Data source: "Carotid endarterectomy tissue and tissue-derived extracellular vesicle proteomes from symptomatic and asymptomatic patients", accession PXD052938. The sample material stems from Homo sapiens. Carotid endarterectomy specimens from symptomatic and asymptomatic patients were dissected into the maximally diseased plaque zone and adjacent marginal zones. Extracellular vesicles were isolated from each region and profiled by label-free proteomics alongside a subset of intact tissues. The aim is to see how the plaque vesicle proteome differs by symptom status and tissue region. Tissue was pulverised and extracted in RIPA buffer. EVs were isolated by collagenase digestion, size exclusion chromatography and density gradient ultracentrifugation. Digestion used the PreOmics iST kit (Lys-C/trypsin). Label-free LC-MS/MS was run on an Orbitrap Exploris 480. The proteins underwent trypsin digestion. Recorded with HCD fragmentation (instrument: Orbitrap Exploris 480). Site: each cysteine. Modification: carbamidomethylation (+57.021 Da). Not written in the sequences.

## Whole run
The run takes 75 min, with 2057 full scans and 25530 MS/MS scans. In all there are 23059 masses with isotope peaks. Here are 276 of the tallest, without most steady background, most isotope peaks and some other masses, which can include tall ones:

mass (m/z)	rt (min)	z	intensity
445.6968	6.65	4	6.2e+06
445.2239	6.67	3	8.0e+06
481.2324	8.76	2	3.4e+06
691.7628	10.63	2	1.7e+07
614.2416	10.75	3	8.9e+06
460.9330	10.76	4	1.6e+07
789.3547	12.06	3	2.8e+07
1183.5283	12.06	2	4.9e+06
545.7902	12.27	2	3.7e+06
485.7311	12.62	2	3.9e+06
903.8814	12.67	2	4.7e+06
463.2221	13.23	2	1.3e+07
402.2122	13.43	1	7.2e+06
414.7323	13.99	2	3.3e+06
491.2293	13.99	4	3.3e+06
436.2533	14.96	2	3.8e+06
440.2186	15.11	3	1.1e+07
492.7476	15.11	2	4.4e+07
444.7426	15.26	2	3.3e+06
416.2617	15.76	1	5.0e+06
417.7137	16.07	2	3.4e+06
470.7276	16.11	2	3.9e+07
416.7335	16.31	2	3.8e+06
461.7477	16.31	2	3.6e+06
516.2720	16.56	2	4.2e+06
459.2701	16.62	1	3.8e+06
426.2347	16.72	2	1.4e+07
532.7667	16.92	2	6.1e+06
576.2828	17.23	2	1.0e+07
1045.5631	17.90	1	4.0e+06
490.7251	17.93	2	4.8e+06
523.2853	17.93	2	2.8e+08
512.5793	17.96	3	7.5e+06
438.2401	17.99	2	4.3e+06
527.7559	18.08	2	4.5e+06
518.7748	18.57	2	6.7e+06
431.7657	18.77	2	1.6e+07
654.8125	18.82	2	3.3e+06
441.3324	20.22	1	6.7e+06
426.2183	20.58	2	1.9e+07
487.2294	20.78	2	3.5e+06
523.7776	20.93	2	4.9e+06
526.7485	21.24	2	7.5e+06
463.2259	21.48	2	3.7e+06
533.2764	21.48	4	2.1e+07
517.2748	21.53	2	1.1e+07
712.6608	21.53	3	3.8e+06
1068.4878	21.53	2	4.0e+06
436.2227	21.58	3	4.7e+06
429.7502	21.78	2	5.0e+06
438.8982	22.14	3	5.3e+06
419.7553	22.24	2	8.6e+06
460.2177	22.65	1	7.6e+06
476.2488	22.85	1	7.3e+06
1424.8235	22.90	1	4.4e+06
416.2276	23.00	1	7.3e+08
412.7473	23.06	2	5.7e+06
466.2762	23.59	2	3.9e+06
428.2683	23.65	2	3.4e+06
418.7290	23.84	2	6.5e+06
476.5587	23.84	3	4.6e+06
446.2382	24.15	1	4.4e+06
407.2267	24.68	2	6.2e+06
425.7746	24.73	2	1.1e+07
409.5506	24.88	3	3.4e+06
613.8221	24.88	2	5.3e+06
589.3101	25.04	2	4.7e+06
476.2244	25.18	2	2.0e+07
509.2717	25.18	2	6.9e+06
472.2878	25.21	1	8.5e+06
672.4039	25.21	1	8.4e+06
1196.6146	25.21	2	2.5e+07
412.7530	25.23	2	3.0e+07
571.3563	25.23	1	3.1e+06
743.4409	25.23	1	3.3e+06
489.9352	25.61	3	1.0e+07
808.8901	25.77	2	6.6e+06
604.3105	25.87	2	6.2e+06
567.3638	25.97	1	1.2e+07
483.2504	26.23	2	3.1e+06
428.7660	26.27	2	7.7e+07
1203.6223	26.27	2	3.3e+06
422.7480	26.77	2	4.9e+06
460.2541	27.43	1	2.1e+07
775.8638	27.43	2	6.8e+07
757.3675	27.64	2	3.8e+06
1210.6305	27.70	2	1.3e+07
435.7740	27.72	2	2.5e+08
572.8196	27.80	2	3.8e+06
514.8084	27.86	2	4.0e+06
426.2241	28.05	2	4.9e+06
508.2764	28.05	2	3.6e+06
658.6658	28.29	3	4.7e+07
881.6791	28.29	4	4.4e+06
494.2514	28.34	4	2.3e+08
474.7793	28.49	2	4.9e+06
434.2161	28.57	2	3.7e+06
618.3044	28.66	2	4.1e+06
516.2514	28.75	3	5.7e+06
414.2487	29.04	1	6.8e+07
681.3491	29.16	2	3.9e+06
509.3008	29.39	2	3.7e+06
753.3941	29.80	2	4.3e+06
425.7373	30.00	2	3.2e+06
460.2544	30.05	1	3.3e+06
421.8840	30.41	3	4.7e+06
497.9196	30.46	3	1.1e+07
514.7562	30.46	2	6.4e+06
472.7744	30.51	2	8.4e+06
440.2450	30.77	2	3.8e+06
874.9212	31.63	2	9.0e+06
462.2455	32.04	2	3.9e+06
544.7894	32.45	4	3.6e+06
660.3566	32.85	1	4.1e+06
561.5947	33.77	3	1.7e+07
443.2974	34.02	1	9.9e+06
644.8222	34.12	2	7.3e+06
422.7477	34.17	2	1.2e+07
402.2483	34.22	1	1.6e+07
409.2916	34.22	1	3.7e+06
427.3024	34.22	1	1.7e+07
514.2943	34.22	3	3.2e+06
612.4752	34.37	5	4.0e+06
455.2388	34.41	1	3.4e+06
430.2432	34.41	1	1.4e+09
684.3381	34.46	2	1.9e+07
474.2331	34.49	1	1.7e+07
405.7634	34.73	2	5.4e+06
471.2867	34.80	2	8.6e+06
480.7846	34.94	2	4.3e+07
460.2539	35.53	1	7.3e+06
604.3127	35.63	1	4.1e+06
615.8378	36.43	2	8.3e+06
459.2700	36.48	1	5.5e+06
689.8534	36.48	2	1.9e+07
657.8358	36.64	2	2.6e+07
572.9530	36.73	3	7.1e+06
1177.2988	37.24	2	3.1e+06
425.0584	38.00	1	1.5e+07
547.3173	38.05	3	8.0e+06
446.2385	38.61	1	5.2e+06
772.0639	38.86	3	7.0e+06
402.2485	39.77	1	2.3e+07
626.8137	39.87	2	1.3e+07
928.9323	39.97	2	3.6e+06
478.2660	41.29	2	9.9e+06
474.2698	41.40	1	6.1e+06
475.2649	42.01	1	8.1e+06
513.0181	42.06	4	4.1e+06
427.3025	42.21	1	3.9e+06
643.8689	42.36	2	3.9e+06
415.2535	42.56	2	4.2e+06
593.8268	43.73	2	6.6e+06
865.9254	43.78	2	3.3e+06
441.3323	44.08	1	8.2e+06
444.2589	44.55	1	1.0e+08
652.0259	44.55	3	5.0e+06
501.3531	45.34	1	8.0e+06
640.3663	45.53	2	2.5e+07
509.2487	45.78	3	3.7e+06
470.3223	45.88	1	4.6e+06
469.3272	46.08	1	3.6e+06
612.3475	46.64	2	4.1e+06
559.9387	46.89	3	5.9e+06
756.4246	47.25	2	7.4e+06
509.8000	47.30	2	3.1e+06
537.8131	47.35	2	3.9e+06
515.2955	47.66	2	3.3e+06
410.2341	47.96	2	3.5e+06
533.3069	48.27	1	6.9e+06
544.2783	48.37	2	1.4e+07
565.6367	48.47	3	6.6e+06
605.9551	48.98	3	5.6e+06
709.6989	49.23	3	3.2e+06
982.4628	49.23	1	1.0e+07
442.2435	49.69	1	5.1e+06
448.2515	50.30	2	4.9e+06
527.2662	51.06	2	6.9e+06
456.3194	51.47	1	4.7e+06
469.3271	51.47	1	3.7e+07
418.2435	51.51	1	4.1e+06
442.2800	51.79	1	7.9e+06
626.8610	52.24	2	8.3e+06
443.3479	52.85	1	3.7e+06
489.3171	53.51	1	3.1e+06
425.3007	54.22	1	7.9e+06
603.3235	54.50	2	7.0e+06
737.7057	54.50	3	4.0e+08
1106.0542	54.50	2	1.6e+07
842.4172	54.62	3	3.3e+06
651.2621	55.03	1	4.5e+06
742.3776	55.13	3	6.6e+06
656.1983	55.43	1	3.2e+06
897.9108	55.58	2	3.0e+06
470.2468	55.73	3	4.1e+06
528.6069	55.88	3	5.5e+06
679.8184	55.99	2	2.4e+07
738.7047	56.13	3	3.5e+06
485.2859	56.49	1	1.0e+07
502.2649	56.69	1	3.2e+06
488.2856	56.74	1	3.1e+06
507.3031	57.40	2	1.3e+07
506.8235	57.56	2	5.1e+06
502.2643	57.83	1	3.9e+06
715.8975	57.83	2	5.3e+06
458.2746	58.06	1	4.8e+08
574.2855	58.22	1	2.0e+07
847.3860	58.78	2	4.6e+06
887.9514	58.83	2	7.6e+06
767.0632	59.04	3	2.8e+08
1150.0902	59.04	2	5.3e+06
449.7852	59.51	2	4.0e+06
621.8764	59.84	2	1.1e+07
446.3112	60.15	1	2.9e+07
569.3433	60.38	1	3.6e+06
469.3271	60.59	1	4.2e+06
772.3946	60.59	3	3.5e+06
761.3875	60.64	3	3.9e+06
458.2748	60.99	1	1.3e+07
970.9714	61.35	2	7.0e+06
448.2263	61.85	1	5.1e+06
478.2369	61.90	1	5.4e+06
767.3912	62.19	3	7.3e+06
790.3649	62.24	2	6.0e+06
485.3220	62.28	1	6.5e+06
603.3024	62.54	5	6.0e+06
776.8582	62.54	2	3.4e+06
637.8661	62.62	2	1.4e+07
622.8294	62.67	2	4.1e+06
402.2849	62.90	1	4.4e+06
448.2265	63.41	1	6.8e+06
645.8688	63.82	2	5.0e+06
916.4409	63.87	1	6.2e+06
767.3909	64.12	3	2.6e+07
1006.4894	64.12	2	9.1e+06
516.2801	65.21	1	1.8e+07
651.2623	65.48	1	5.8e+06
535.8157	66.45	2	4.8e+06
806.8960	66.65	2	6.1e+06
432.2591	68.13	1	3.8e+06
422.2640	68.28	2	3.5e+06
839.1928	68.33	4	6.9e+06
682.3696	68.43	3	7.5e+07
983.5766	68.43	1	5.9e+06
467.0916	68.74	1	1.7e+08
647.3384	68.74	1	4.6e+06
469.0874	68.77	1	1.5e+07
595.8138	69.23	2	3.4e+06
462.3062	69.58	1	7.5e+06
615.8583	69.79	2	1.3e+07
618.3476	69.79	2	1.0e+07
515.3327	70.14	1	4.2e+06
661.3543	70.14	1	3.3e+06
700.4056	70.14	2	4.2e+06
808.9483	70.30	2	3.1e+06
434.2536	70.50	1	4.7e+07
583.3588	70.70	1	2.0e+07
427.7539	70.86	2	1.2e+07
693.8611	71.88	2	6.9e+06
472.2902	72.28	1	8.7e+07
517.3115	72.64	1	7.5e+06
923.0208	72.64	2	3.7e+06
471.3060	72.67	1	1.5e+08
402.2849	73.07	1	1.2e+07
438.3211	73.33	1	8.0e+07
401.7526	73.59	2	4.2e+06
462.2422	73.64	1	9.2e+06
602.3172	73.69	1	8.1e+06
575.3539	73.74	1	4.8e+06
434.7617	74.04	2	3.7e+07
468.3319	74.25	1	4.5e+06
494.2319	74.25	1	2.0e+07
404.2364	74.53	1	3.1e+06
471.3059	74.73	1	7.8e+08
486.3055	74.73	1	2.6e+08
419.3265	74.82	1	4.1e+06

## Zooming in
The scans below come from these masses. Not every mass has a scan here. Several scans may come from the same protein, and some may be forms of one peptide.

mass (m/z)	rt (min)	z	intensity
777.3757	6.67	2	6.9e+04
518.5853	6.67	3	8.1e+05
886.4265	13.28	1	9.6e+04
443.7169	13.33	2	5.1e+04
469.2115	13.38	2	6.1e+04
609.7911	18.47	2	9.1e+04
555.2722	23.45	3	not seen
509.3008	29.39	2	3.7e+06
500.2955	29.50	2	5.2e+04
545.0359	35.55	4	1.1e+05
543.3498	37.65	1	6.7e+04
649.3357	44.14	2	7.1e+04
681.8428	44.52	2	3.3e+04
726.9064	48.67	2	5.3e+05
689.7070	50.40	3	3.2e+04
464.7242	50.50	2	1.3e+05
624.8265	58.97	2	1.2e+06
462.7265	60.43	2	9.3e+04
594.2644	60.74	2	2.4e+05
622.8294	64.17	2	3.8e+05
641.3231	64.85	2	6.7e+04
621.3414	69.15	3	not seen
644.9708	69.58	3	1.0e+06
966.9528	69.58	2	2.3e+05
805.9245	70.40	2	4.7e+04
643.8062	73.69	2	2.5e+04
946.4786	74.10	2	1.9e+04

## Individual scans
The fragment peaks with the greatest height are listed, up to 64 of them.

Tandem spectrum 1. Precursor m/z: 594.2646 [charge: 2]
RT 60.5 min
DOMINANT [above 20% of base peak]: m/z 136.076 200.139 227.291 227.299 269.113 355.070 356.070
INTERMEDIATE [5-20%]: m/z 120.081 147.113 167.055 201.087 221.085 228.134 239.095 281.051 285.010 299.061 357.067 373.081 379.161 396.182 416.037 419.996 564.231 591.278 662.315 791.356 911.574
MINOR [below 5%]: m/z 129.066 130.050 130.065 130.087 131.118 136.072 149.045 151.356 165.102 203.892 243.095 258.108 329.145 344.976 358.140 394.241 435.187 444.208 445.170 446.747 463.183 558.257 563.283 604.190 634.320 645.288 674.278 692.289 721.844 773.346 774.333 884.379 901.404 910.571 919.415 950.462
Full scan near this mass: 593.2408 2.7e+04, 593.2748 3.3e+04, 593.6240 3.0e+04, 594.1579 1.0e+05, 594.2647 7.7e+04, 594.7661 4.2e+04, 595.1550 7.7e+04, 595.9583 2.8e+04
Top hit: NLTDFAEQYS (confident)
From: Apolipoprotein B-100 (APOB, P04114)
Explained peaks: 269.11 y2, 228.13 b2, 444.21 b4, 591.28 b5, 662.32 b6, 791.36 b7, 919.42 b8, 379.16 y3-H2O, 645.29 b6-NH3, 773.35 b7-H2O, 774.33 b7-NH3, 901.40 b8-H2O, 200.14 a2, 563.28 a5, 634.32 a6, 329.15 int(AEQ), 435.19 int(TDFA), 463.18 int(DFAE), 120.08 imm. F, 136.08 imm. Y

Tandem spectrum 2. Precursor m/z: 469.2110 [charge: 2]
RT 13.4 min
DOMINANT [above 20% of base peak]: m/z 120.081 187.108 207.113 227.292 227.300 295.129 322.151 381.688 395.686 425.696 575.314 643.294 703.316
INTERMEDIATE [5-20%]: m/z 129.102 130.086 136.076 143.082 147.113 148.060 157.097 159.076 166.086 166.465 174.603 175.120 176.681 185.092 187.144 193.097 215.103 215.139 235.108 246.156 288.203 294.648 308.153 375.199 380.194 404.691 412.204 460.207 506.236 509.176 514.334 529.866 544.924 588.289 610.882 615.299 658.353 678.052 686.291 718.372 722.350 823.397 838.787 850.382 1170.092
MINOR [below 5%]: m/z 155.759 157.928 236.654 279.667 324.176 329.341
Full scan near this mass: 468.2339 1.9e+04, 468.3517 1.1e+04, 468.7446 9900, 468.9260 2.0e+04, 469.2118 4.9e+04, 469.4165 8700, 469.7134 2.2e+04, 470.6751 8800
Top hit: SFDRHFE (confident)
From: Apolipoprotein B-100 (APOB, P04114)
Explained peaks: 148.06 y1, 295.13 y2, 588.29 y4, 294.65 y4++, 703.32 y5, 850.38 y6, 425.70 y6++, 235.11 b2, 506.24 b4, 643.29 b5, 322.15 b5++, 395.69 b6++, 686.29 y5-NH3, 207.11 a2, 615.30 a5, 460.21 p-H2O++, 120.08 imm. F

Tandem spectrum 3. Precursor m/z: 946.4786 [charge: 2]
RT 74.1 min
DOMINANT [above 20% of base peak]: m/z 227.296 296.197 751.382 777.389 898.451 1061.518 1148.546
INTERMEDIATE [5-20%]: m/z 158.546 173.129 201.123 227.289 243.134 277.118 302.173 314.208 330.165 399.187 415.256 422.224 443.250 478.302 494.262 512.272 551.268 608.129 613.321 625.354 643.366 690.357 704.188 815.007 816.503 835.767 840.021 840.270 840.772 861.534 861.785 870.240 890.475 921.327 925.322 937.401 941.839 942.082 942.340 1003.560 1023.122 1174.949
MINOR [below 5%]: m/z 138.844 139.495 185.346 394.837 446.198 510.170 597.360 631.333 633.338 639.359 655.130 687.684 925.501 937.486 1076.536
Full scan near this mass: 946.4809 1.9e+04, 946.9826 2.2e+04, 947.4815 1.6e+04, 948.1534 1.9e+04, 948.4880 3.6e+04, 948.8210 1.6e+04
Top hit: LSLESLTSYFSIESSTK (confident)
From: Apolipoprotein B-100 (APOB, P04114)
Explained peaks: 422.22 y4, 551.27 y5, 751.38 y7, 898.45 y8, 1061.52 y9, 1148.55 y10, 201.12 b2, 314.21 b3, 443.25 b4, 643.37 b6, 296.20 b3-H2O, 512.27 b5-H2O, 625.35 b6-H2O, 173.13 a2, 415.26 a4, 302.17 int(SLT), 330.17 int(SLE)

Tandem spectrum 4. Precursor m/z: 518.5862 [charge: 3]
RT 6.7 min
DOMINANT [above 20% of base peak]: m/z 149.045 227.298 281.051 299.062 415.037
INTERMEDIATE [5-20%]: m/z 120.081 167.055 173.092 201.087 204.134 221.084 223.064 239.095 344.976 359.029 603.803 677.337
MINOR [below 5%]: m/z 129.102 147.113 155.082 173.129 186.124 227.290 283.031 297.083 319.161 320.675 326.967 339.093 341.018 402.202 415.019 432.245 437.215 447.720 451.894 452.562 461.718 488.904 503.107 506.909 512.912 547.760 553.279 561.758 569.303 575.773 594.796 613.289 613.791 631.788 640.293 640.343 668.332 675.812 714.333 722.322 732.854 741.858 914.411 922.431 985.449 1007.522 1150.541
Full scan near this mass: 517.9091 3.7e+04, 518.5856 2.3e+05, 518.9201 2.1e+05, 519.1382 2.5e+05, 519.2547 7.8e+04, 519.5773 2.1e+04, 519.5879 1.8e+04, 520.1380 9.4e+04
Top hit: AEFTGRHDAHLN[Deamidated]GK (confident)
From: Apolipoprotein B-100 (APOB, P04114)
Explained peaks: 147.11 y1, 204.13 y2, 319.16 y3, 432.25 y4, 569.30 y5, 640.34 y6, 320.68 y6++, 553.28 y10++, 603.80 y11++, 677.34 y12++, 451.89 y12+++, 741.86 y13++, 201.09 b2, 914.41 b8, 985.45 b9, 561.76 b10++, 675.81 b12++, 129.10 y1-H2O, 186.12 y2-H2O, 594.80 y11-H2O++, 668.33 y12-H2O++, 732.85 y13-H2O++, 173.09 a2, 512.91 p-NH3+++, 437.22 int(DAHL), 120.08 imm. F

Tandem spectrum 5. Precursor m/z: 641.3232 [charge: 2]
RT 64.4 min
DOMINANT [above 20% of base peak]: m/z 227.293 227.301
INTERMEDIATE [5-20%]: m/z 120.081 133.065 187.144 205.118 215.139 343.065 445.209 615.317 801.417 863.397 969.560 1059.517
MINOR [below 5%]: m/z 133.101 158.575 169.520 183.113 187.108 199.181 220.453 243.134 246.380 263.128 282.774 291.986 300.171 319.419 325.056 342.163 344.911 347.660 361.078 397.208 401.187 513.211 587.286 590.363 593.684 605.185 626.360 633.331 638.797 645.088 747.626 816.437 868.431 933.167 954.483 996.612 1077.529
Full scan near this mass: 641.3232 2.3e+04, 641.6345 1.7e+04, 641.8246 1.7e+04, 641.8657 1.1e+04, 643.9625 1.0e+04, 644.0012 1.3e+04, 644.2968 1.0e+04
Top hit: TILGTM[Oxidation]PAFEVS (likely)
From: Apolipoprotein B-100 (APOB, P04114), if the peptide is right
Explained peaks: 205.12 y2, 215.14 b2, 633.33 b6, 801.42 b8, 1077.53 b10, 187.11 y2-H2O, 615.32 b6-H2O, 1059.52 b10-H2O, 187.14 a2, 445.21 int(PAFE), 120.08 imm. F

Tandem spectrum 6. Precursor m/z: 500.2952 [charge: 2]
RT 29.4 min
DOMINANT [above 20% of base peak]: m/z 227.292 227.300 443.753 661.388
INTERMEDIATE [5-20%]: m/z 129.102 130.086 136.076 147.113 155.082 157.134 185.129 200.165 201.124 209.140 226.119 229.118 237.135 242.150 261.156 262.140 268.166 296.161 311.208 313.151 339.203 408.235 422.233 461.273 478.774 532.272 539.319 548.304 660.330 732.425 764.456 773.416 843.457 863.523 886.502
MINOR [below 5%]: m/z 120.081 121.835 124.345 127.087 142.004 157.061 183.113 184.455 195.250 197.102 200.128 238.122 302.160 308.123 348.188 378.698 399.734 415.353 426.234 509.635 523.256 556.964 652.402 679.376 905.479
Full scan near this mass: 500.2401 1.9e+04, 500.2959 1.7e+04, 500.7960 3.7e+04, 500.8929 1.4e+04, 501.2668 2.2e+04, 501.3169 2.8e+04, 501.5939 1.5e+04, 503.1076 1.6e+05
Top hit: LAT[Dehydrated]ALSLSNK (probable)
From: Apolipoprotein B-100 (APOB, P04114)
Explained peaks: 147.11 y1, 261.16 y2, 348.19 y3, 461.27 y4, 548.30 y5, 661.39 y6, 732.43 y7, 408.24 y8++, 886.50 y9, 443.75 y9++, 185.13 b2, 268.17 b3, 339.20 b4, 539.32 b6, 652.40 b7, 129.10 y1-H2O, 130.09 y1-NH3, 157.13 a2, 311.21 a4, 226.12 int(AT[Dehydrated]A)

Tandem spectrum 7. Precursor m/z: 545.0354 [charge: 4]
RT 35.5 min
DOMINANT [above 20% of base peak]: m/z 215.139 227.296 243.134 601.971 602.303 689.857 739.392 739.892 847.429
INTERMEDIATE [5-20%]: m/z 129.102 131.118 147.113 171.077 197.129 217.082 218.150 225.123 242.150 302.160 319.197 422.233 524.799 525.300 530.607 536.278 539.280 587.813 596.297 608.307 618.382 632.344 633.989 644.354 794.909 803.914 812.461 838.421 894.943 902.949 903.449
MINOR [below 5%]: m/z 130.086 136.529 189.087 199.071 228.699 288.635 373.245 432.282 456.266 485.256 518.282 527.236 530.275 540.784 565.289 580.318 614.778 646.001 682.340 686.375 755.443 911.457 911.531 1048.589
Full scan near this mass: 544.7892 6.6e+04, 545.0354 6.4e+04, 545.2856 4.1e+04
Top hit: LEIQSQ[Deamidated]VDSQHVGHSVLTAK (probable)
From: Apolipoprotein B-100 (APOB, P04114)
Explained peaks: 147.11 y1, 218.15 y2, 319.20 y3, 432.28 y4, 618.38 y6, 755.44 y7, 812.46 y8, 911.53 y9, 456.27 y9++, 1048.59 y10, 524.80 y10++, 632.34 y12++, 689.86 y13++, 739.39 y14++, 803.91 y15++, 536.28 y15+++, 847.43 y16++, 565.29 y16+++, 911.46 y17++, 243.13 b2, 129.10 y1-H2O, 130.09 y1-NH3, 580.32 y11-NH3++, 794.91 y15-H2O++, 838.42 y16-H2O++, 902.95 y17-NH3++, 225.12 b2-H2O, 682.34 b6-H2O, 215.14 a2, 540.78 p-NH3++++, 189.09 int(SQ[Deamidated]-CO), 199.07 int(SQ[Deamidated]-H2O), 217.08 int(SQ[Deamidated]), 242.15 int(IQ), 525.30 y10++ iso1, 739.89 y14++ iso1, 903.45 y17-NH3++ iso1

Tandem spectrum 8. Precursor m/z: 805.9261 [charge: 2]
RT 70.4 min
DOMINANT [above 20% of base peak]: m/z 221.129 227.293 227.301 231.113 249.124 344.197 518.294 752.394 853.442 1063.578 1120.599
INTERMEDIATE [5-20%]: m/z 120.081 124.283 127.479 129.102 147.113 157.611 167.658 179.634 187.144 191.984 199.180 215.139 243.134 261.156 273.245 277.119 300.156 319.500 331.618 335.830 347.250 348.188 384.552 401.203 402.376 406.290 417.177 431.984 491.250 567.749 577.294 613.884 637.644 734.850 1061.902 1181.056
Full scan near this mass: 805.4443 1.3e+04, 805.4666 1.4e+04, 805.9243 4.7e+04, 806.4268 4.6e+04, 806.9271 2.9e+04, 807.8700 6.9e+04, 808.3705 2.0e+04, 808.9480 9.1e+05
Top hit: FTIEGPLTSFGLSNK (confident)
From: Apolipoprotein B-100 (APOB, P04114)
Explained peaks: 147.11 y1, 261.16 y2, 348.19 y3, 518.29 y5, 752.39 y7, 853.44 y8, 1063.58 y10, 1120.60 y11, 249.12 b2, 491.25 b4, 129.10 y1-H2O, 231.11 b2-H2O, 344.20 b3-H2O, 221.13 a2, 187.14 int(TI-CO), 215.14 int(TI), 243.13 int(IE), 300.16 int(IEG), 401.20 int(TIEG), 120.08 imm. F

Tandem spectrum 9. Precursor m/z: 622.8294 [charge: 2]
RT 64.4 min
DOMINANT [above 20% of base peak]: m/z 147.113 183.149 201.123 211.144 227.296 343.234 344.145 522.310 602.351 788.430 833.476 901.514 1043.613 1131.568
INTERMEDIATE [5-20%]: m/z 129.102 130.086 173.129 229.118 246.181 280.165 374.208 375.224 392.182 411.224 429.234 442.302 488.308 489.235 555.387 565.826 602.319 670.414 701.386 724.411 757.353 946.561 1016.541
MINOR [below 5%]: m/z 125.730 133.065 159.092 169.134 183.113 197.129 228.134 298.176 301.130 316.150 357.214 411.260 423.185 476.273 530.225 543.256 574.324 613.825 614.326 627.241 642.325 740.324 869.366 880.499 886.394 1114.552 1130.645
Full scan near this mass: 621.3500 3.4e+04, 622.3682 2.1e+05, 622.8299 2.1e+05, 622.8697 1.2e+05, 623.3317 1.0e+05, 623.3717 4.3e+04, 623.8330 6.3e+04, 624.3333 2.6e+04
Top hit: IDDIWNLEVK (confident)
From: Apolipoprotein B-100 (APOB, P04114)
Explained peaks: 147.11 y1, 246.18 y2, 375.22 y3, 488.31 y4, 602.35 y5, 788.43 y6, 901.51 y7, 1016.54 y8, 1131.57 y9, 229.12 b2, 344.15 b3, 757.35 b6, 129.10 y1-H2O, 130.09 y1-NH3, 357.21 y3-H2O, 740.32 b6-NH3, 201.12 a2, 316.15 a3, 613.83 p-H2O++, 530.23 int(DDIW), 543.26 int(WNLE), 159.09 imm. W, 614.33 p-H2O++ iso1

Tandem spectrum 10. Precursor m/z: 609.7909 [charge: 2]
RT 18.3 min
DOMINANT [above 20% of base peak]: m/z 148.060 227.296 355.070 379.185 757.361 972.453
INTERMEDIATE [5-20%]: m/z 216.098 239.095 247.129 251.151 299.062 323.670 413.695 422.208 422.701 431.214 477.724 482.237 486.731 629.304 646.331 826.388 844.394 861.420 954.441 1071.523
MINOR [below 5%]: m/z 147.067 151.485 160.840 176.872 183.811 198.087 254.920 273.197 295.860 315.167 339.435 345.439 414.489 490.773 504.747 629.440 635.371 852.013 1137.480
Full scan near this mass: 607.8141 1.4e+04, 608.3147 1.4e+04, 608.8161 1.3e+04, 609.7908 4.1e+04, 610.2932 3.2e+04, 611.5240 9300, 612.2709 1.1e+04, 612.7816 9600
Top hit: IHSGSFQSQVE (confident)
From: Apolipoprotein B-100 (APOB, P04114)
Explained peaks: 148.06 y1, 247.13 y2, 251.15 b2, 482.24 b5, 629.30 b6, 757.36 b7, 379.19 b7++, 844.39 b8, 422.70 b8++, 972.45 b9, 486.73 b9++, 1071.52 b10, 826.39 b8-H2O, 413.70 b8-H2O++, 954.44 b9-H2O, 477.72 b9-H2O++, 198.09 int(QS-H2O), 216.10 int(QS), 315.17 int(SQV)

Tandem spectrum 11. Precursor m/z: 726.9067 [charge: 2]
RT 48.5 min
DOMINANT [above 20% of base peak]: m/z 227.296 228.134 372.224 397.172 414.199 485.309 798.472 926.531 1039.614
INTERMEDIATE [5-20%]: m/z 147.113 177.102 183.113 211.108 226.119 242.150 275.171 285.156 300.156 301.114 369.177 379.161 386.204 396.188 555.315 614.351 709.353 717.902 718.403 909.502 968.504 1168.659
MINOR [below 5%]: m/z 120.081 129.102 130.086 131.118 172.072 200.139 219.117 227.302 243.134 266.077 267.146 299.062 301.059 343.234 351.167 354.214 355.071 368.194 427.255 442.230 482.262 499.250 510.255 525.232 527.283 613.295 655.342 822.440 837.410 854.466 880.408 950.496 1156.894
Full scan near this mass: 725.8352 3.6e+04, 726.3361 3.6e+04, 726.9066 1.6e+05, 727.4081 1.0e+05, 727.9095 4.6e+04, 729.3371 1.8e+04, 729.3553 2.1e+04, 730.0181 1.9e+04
Top hit: LNGEIQALELPQK (confident)
From: Apolipoprotein B-100 (APOB, P04114)
Explained peaks: 147.11 y1, 275.17 y2, 372.22 y3, 485.31 y4, 614.35 y5, 798.47 y7, 926.53 y8, 1039.61 y9, 1168.66 y10, 228.13 b2, 285.16 b3, 414.20 b4, 527.28 b5, 655.34 b6, 968.50 b9, 129.10 y1-H2O, 130.09 y1-NH3, 354.21 y3-H2O, 909.50 y8-NH3, 211.11 b2-NH3, 267.15 b3-H2O, 396.19 b4-H2O, 397.17 b4-NH3, 510.26 b5-NH3, 709.35 b7-NH3, 822.44 b8-NH3, 950.50 b9-H2O, 200.14 a2, 386.20 a4, 717.90 p-H2O++, 172.07 int(NG), 226.12 int(PQ), 242.15 int(IQ), 243.13 int(EI), 300.16 int(GEI), 301.11 int(NGE), 427.26 int(ALEL), 442.23 int(EIQA), 718.40 p-H2O++ iso1

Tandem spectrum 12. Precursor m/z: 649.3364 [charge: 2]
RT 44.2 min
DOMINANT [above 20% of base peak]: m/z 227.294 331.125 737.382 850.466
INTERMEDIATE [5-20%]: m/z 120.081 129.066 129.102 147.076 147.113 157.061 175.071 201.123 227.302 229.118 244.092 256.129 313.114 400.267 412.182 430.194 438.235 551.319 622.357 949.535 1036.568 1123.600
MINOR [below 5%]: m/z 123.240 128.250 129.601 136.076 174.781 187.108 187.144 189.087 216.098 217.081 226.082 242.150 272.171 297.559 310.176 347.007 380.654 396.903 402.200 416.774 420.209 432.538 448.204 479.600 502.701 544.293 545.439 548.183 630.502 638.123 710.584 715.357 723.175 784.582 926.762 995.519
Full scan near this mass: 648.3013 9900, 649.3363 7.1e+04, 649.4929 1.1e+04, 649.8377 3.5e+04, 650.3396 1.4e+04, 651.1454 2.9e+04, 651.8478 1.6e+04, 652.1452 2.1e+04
Top hit: SSSSVIDALQYK (confident)
From: Apolipoprotein B-100 (APOB, P04114)
Explained peaks: 147.11 y1, 310.18 y2, 438.24 y3, 551.32 y4, 622.36 y5, 737.38 y6, 850.47 y7, 949.54 y8, 1036.57 y9, 1123.60 y10, 175.07 b2, 448.20 b5, 129.10 y1-H2O, 157.06 b2-H2O, 244.09 b3-H2O, 331.13 b4-H2O, 430.19 b5-H2O, 147.08 a2, 420.21 a5, 187.11 int(SV), 201.12 int(ID-CO), 229.12 int(ID), 242.15 int(LQ), 136.08 imm. Y

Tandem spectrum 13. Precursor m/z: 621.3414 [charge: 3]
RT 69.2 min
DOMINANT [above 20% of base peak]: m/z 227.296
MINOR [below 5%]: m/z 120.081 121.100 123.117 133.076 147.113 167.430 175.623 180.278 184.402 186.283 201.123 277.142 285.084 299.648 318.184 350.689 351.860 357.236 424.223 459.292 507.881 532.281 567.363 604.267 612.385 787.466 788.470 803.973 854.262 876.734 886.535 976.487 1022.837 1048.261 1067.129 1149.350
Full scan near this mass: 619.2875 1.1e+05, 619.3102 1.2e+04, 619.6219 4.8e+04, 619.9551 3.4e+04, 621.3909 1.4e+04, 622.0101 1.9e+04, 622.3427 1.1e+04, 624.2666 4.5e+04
Top hit: ILGTM[Oxidation]PAFEVSLQALQK (probable)
From: Apolipoprotein B-100 (APOB, P04114)
Explained peaks: 147.11 y1, 459.29 y4, 787.47 y7, 886.54 y8, 532.28 b5, 976.49 b9, 120.08 imm. F

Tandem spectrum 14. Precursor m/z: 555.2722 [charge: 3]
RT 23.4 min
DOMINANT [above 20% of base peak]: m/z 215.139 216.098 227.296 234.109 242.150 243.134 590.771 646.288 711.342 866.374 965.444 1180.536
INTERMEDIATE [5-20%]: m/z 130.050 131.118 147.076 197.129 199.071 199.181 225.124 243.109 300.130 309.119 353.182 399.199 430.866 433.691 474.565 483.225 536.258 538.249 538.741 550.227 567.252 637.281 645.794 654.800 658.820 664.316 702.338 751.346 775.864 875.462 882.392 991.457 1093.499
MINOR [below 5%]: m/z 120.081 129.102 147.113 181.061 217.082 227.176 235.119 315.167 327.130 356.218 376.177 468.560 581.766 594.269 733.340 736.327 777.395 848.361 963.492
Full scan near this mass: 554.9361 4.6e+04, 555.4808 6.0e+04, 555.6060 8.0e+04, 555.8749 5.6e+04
Against scan 7, this peptide measures about 513.32 Da lighter. Recurring here: that scan's b2. Moved by the same mass, divided by the ion's charge: scan 7's y16++ to 590.77 (y11++ here), y17++ to 654.80 (y12++ here).
Top hit: LEIQSQVDSQHVGHS (confident)
From: Apolipoprotein B-100 (APOB, P04114)
Explained peaks: 243.11 y2, 300.13 y3, 399.20 y4, 536.26 y5, 664.32 y6, 751.35 y7, 376.18 y7++, 866.37 y8, 433.69 y8++, 965.44 y9, 483.23 y9++, 1093.50 y10, 1180.54 y11, 590.77 y11++, 654.80 y12++, 474.57 y13+++, 775.86 y14++, 243.13 b2, 356.22 b3, 733.34 y7-H2O, 848.36 y8-H2O, 538.25 y10-H2O++, 538.74 y10-NH3++, 581.77 y11-H2O++, 645.79 y12-H2O++, 646.29 y12-NH3++, 225.12 b2-H2O, 215.14 a2, 216.10 int(QS), 242.15 int(IQ), 315.17 int(SQV)

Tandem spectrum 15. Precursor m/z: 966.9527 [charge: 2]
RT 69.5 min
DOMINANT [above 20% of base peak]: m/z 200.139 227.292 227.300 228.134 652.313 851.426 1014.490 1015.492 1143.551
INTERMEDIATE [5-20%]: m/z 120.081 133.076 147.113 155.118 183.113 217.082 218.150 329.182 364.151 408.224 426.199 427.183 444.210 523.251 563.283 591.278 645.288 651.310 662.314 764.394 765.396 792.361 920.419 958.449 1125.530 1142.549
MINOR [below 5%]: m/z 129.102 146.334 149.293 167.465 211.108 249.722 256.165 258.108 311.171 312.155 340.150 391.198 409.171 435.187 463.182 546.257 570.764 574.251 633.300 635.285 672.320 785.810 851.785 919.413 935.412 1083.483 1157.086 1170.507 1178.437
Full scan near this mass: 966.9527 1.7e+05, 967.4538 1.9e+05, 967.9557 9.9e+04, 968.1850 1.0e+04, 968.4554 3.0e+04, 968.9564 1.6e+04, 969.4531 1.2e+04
Against scan 1, this peptide measures about 745.38 Da heavier. Shared peaks include scan 1's b2, b4, b5, b6 and b8. Moved by the same mass: that scan's y2 to 1014.49 (y8 here).
Top hit: NLTDFAEQYSIQDW[Trp->Kynurenin]AK (probable)
From: Apolipoprotein B-100 (APOB, P04114)
Explained peaks: 147.11 y1, 218.15 y2, 408.22 y3, 523.25 y4, 651.31 y5, 764.39 y6, 851.43 y7, 1014.49 y8, 1142.55 y9, 228.13 b2, 329.18 b3, 444.21 b4, 591.28 b5, 662.31 b6, 919.41 b8, 129.10 y1-H2O, 391.20 y3-NH3, 633.30 y5-H2O, 1125.53 y9-NH3, 211.11 b2-NH3, 311.17 b3-H2O, 312.16 b3-NH3, 426.20 b4-H2O, 427.18 b4-NH3, 574.25 b5-NH3, 645.29 b6-NH3, 200.14 a2, 563.28 a5, 217.08 int(TD), 258.11 int(EQ), 364.15 int(TDF), 435.19 int(TDFA), 463.18 int(DFAE), 120.08 imm. F

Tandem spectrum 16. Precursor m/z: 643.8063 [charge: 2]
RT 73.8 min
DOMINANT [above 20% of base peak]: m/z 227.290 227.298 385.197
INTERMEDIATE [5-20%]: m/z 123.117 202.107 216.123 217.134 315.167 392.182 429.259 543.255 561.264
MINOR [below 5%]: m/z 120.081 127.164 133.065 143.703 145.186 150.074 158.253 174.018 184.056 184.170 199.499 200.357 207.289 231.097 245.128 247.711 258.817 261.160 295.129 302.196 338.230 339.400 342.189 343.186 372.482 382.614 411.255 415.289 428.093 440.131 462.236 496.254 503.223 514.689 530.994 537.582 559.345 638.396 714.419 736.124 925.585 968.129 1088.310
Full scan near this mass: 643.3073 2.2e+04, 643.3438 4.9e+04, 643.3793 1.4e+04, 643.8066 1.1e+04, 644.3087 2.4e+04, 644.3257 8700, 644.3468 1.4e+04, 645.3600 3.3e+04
Top hit: NSLFFSAQPFE (possible)
From: Apolipoprotein B-100 (APOB, P04114), if the peptide is right
Explained peaks: 295.13 y2, 392.18 y3, 315.17 b3, 462.24 b4, 503.22 y4-NH3, 120.08 imm. F

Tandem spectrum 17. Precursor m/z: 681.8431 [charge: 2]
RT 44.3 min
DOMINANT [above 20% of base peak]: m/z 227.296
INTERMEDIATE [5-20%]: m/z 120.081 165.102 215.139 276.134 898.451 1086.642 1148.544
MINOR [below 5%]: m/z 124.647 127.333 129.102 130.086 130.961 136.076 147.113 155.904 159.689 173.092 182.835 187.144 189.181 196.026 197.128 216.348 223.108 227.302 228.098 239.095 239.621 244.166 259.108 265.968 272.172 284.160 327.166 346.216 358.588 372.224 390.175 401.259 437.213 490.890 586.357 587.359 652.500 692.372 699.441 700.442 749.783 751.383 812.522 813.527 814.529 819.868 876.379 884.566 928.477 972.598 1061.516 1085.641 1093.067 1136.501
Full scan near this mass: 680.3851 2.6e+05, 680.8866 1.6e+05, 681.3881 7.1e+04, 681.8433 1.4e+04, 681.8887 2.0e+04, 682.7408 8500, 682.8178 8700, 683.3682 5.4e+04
Relative to scan 3, this peptide measures about 529.27 Da lighter. The peaks in common include scan 3's y7, y8, y9 and y10.
Top hit: LTSYFSIESSTK (probable)
From: Apolipoprotein B-100 (APOB, P04114)
Explained peaks: 147.11 y1, 751.38 y7, 898.45 y8, 1061.52 y9, 1148.54 y10, 215.14 b2, 129.10 y1-H2O, 130.09 y1-NH3, 197.13 b2-H2O, 284.16 b3-H2O, 187.14 a2, 120.08 imm. F, 136.08 imm. Y

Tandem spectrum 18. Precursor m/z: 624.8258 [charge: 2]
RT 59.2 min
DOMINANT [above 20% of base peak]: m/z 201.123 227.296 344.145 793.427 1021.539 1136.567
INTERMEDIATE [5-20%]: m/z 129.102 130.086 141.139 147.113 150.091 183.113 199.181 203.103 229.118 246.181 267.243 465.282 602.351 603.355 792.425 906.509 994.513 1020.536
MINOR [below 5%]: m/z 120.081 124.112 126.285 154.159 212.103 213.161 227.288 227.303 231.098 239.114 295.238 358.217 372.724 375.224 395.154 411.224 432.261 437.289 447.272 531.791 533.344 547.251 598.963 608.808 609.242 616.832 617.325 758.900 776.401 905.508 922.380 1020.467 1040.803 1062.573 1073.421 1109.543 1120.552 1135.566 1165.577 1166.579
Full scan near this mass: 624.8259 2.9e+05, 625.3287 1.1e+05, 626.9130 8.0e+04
Relative to scan 9, this peptide measures about 3.99 Da heavier. Shared peaks include scan 9's b2, b3, y1, y2, y3 and y5. Shifted by that mass: that scan's y6 to 792.43, y7 to 905.51, y8 to 1020.54, y9 to 1135.57.
Top hit: IDDIW[Trp->Kynurenin]NLEVK (probable)
From: Apolipoprotein B-100 (APOB, P04114)
Explained peaks: 147.11 y1, 246.18 y2, 375.22 y3, 602.35 y5, 792.43 y6, 905.51 y7, 1020.54 y8, 1135.57 y9, 229.12 b2, 344.15 b3, 129.10 y1-H2O, 130.09 y1-NH3, 201.12 a2, 547.25 int(W[Trp->Kynurenin]NLE)

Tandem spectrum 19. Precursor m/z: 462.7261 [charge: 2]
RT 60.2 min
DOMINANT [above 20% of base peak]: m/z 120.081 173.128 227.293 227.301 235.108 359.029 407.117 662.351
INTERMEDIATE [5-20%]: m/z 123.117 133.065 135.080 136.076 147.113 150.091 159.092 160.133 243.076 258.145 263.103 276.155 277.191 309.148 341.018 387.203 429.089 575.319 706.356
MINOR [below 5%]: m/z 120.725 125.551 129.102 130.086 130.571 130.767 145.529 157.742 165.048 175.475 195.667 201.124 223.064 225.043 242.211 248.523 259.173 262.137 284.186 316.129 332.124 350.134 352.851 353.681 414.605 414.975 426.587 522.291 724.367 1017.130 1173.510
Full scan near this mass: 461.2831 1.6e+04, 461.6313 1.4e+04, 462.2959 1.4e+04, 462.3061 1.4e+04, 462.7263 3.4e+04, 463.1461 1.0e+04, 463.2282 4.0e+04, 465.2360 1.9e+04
Top hit: DFSLWEK (probable)
From: Apolipoprotein B-100 (APOB, P04114)
Explained peaks: 147.11 y1, 276.16 y2, 575.32 y4, 662.35 y5, 263.10 b2, 350.13 b3, 129.10 y1-H2O, 130.09 y1-NH3, 258.15 y2-H2O, 332.12 b3-H2O, 235.11 a2, 387.20 int(SLW), 120.08 imm. F, 159.09 imm. W

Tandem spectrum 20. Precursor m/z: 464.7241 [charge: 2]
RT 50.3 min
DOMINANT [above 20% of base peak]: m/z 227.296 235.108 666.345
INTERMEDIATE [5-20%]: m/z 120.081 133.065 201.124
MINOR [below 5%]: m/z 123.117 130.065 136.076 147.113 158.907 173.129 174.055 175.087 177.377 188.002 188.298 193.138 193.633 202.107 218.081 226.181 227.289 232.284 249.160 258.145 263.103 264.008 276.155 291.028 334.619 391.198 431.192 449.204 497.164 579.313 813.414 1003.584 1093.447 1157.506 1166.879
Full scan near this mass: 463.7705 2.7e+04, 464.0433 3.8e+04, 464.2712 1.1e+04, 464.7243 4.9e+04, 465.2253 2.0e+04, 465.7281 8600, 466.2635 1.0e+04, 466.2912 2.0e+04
Compared with scan 19, the neutral mass is about 4.00 Da heavier. The peaks in common include scan 19's b2, y1 and y2. Shifted by that mass: scan 19's y4 to 579.31, y5 to 666.35.
Top hit: DFSLW[Trp->Kynurenin]EK (probable)
From: Apolipoprotein B-100 (APOB, P04114)
Explained peaks: 147.11 y1, 276.16 y2, 579.31 y4, 666.35 y5, 813.41 y6, 263.10 b2, 258.15 y2-H2O, 449.20 y3-NH3, 235.11 a2, 391.20 int(SLW[Trp->Kynurenin]), 120.08 imm. F

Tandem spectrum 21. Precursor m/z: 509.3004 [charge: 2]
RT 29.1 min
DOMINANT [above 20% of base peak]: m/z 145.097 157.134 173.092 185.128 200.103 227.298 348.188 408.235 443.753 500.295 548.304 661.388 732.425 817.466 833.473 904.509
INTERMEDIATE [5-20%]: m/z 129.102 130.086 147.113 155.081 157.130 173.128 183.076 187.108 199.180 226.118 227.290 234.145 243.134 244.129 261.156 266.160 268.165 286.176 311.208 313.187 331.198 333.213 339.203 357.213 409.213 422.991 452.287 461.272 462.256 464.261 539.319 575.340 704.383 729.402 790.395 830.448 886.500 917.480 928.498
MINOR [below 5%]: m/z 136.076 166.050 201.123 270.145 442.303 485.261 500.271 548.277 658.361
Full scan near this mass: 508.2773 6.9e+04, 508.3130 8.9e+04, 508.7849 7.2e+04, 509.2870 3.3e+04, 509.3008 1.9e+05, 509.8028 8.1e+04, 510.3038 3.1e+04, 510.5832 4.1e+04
Compared with scan 6, this peptide measures about 18.01 Da heavier. Recurring here: that scan's b2, y1, y2, y3, y4, y5, y6 and y7. Shifted by that mass: scan 6's b3 to 286.18, b4 to 357.21, y9 to 904.51.
Top hit: LATALSLSNK (confident)
From: Apolipoprotein B-100 (APOB, P04114)
Explained peaks: 147.11 y1, 261.16 y2, 348.19 y3, 461.27 y4, 548.30 y5, 661.39 y6, 331.20 y6++, 732.43 y7, 833.47 y8, 904.51 y9, 185.13 b2, 286.18 b3, 357.21 b4, 129.10 y1-H2O, 130.09 y1-NH3, 244.13 y2-NH3, 408.24 y8-H2O++, 886.50 y9-H2O, 443.75 y9-H2O++, 268.17 b3-H2O, 339.20 b4-H2O, 452.29 b5-H2O, 539.32 b6-H2O, 157.13 a2, 500.30 p-H2O++, 145.10 int(AT-CO), 155.08 int(AT-H2O), 173.09 int(AT), 173.13 int(LS-CO), 201.12 int(LS)

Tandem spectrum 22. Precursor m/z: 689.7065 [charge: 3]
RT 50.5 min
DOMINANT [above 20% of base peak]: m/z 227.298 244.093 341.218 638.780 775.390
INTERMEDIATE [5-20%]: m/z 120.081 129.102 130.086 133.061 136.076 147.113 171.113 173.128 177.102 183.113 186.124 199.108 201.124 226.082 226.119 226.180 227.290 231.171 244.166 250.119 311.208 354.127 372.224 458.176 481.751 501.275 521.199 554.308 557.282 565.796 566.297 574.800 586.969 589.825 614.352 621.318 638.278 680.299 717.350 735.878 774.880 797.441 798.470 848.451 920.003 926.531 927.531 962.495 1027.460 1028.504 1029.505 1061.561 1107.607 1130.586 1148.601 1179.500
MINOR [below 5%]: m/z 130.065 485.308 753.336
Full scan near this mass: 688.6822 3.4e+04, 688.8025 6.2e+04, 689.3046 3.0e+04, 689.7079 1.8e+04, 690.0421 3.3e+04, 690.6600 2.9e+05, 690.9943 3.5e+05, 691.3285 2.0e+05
Relative to scan 11, the neutral mass is about 614.30 Da heavier. The peaks in common include scan 11's y1, y3, y4, y5, y7 and y8. Moved by the same mass: scan 11's b4 to 1028.50 (b9 here).
Top hit: EVTQRLN[Deamidated]GEIQALELPQK (probable); else EVTQ[Deamidated]RLNGEIQALELPQK (unlikely)
From: Apolipoprotein B-100 (APOB, P04114)
Explained peaks (best match): 147.11 y1, 372.22 y3, 485.31 y4, 614.35 y5, 798.47 y7, 926.53 y8, 920.00 y16++, 1028.50 b9, 848.45 b15++, 129.10 y1-H2O, 130.09 y1-NH3, 201.12 a2

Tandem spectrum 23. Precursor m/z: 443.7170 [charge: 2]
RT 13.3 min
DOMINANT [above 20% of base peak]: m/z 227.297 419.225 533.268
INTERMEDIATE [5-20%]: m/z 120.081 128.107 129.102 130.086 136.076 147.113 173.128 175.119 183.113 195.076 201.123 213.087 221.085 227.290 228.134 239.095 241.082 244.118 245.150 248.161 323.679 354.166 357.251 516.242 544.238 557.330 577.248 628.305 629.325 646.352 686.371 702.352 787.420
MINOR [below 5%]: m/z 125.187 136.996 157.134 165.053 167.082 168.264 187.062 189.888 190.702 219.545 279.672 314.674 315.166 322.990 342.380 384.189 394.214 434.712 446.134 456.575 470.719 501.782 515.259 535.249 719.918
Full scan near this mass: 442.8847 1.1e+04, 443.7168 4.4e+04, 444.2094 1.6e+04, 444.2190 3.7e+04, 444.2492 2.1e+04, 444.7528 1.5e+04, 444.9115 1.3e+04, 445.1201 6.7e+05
Top hit: [Gln->pyro-Glu]-QELNGNTK (confident)
From: Apolipoprotein B-100 (APOB, P04114)
Explained peaks: 147.11 y1, 248.16 y2, 419.23 y4, 533.27 y5, 646.35 y6, 323.68 y6++, 241.08 b2, 354.17 b3, 129.10 y1-H2O, 130.09 y1-NH3, 515.26 y5-H2O, 516.24 y5-NH3, 629.33 y6-NH3, 314.67 y6-H2O++, 315.17 y6-NH3++, 213.09 a2, 434.71 p-H2O++

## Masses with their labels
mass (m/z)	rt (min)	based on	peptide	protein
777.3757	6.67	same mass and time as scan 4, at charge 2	AEFTGRHDAHLN[Deamidated]GK	APOB
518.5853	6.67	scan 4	AEFTGRHDAHLN[Deamidated]GK	APOB
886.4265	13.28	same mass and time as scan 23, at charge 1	[Gln->pyro-Glu]-QELNGNTK	APOB
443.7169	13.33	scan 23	[Gln->pyro-Glu]-QELNGNTK	APOB
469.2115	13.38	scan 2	SFDRHFE	APOB
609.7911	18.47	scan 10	IHSGSFQSQVE	APOB
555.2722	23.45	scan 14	LEIQSQVDSQHVGHS	APOB
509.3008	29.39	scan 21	LATALSLSNK	APOB
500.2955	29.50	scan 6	LAT[Dehydrated]ALSLSNK	APOB
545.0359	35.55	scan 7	LEIQSQ[Deamidated]VDSQHVGHSVLTAK	APOB
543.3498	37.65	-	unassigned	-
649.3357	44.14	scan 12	SSSSVIDALQYK	APOB
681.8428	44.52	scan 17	LTSYFSIESSTK	APOB
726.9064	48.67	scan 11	LNGEIQALELPQK	APOB
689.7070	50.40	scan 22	EVTQRLN[Deamidated]GEIQALELPQK (site uncertain)	APOB
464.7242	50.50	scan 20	DFSLW[Trp->Kynurenin]EK	APOB
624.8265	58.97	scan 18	IDDIW[Trp->Kynurenin]NLEVK	APOB
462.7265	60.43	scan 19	DFSLWEK	APOB
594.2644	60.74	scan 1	NLTDFAEQYS	APOB
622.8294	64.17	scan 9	IDDIWNLEVK	APOB
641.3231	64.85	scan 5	TILGTM[Oxidation]PAFEVS (uncertain)	APOB, if the peptide is right
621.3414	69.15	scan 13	ILGTM[Oxidation]PAFEVSLQALQK	APOB
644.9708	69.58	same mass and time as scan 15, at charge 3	NLTDFAEQYSIQDW[Trp->Kynurenin]AK	APOB
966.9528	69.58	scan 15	NLTDFAEQYSIQDW[Trp->Kynurenin]AK	APOB
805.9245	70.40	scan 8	FTIEGPLTSFGLSNK	APOB
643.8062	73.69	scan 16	NSLFFSAQPFE (uncertain)	APOB, if the peptide is right
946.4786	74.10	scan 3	LSLESLTSYFSIESSTK	APOB

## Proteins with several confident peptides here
- Scans 1, 2, 3, 4, 6, 7, 8, 9, 10, 11, 12, 13, 14, 15, 17, 18, 19, 20, 21, 22 and 23: 18 peptides of Apolipoprotein B-100 (APOB, P04114). These scans cover residues 2445-2462, 2560-2575, 2593-2609, 2948-2962, 2986-3005, 3015-3028, 3149-3155, 3203-3209, 3369-3380, 3395-3404, 3442-3449, 3481-3497, 3538-3547 and 3639-3649 of its 4563 residues. Scans 5 and 16 may belong here too.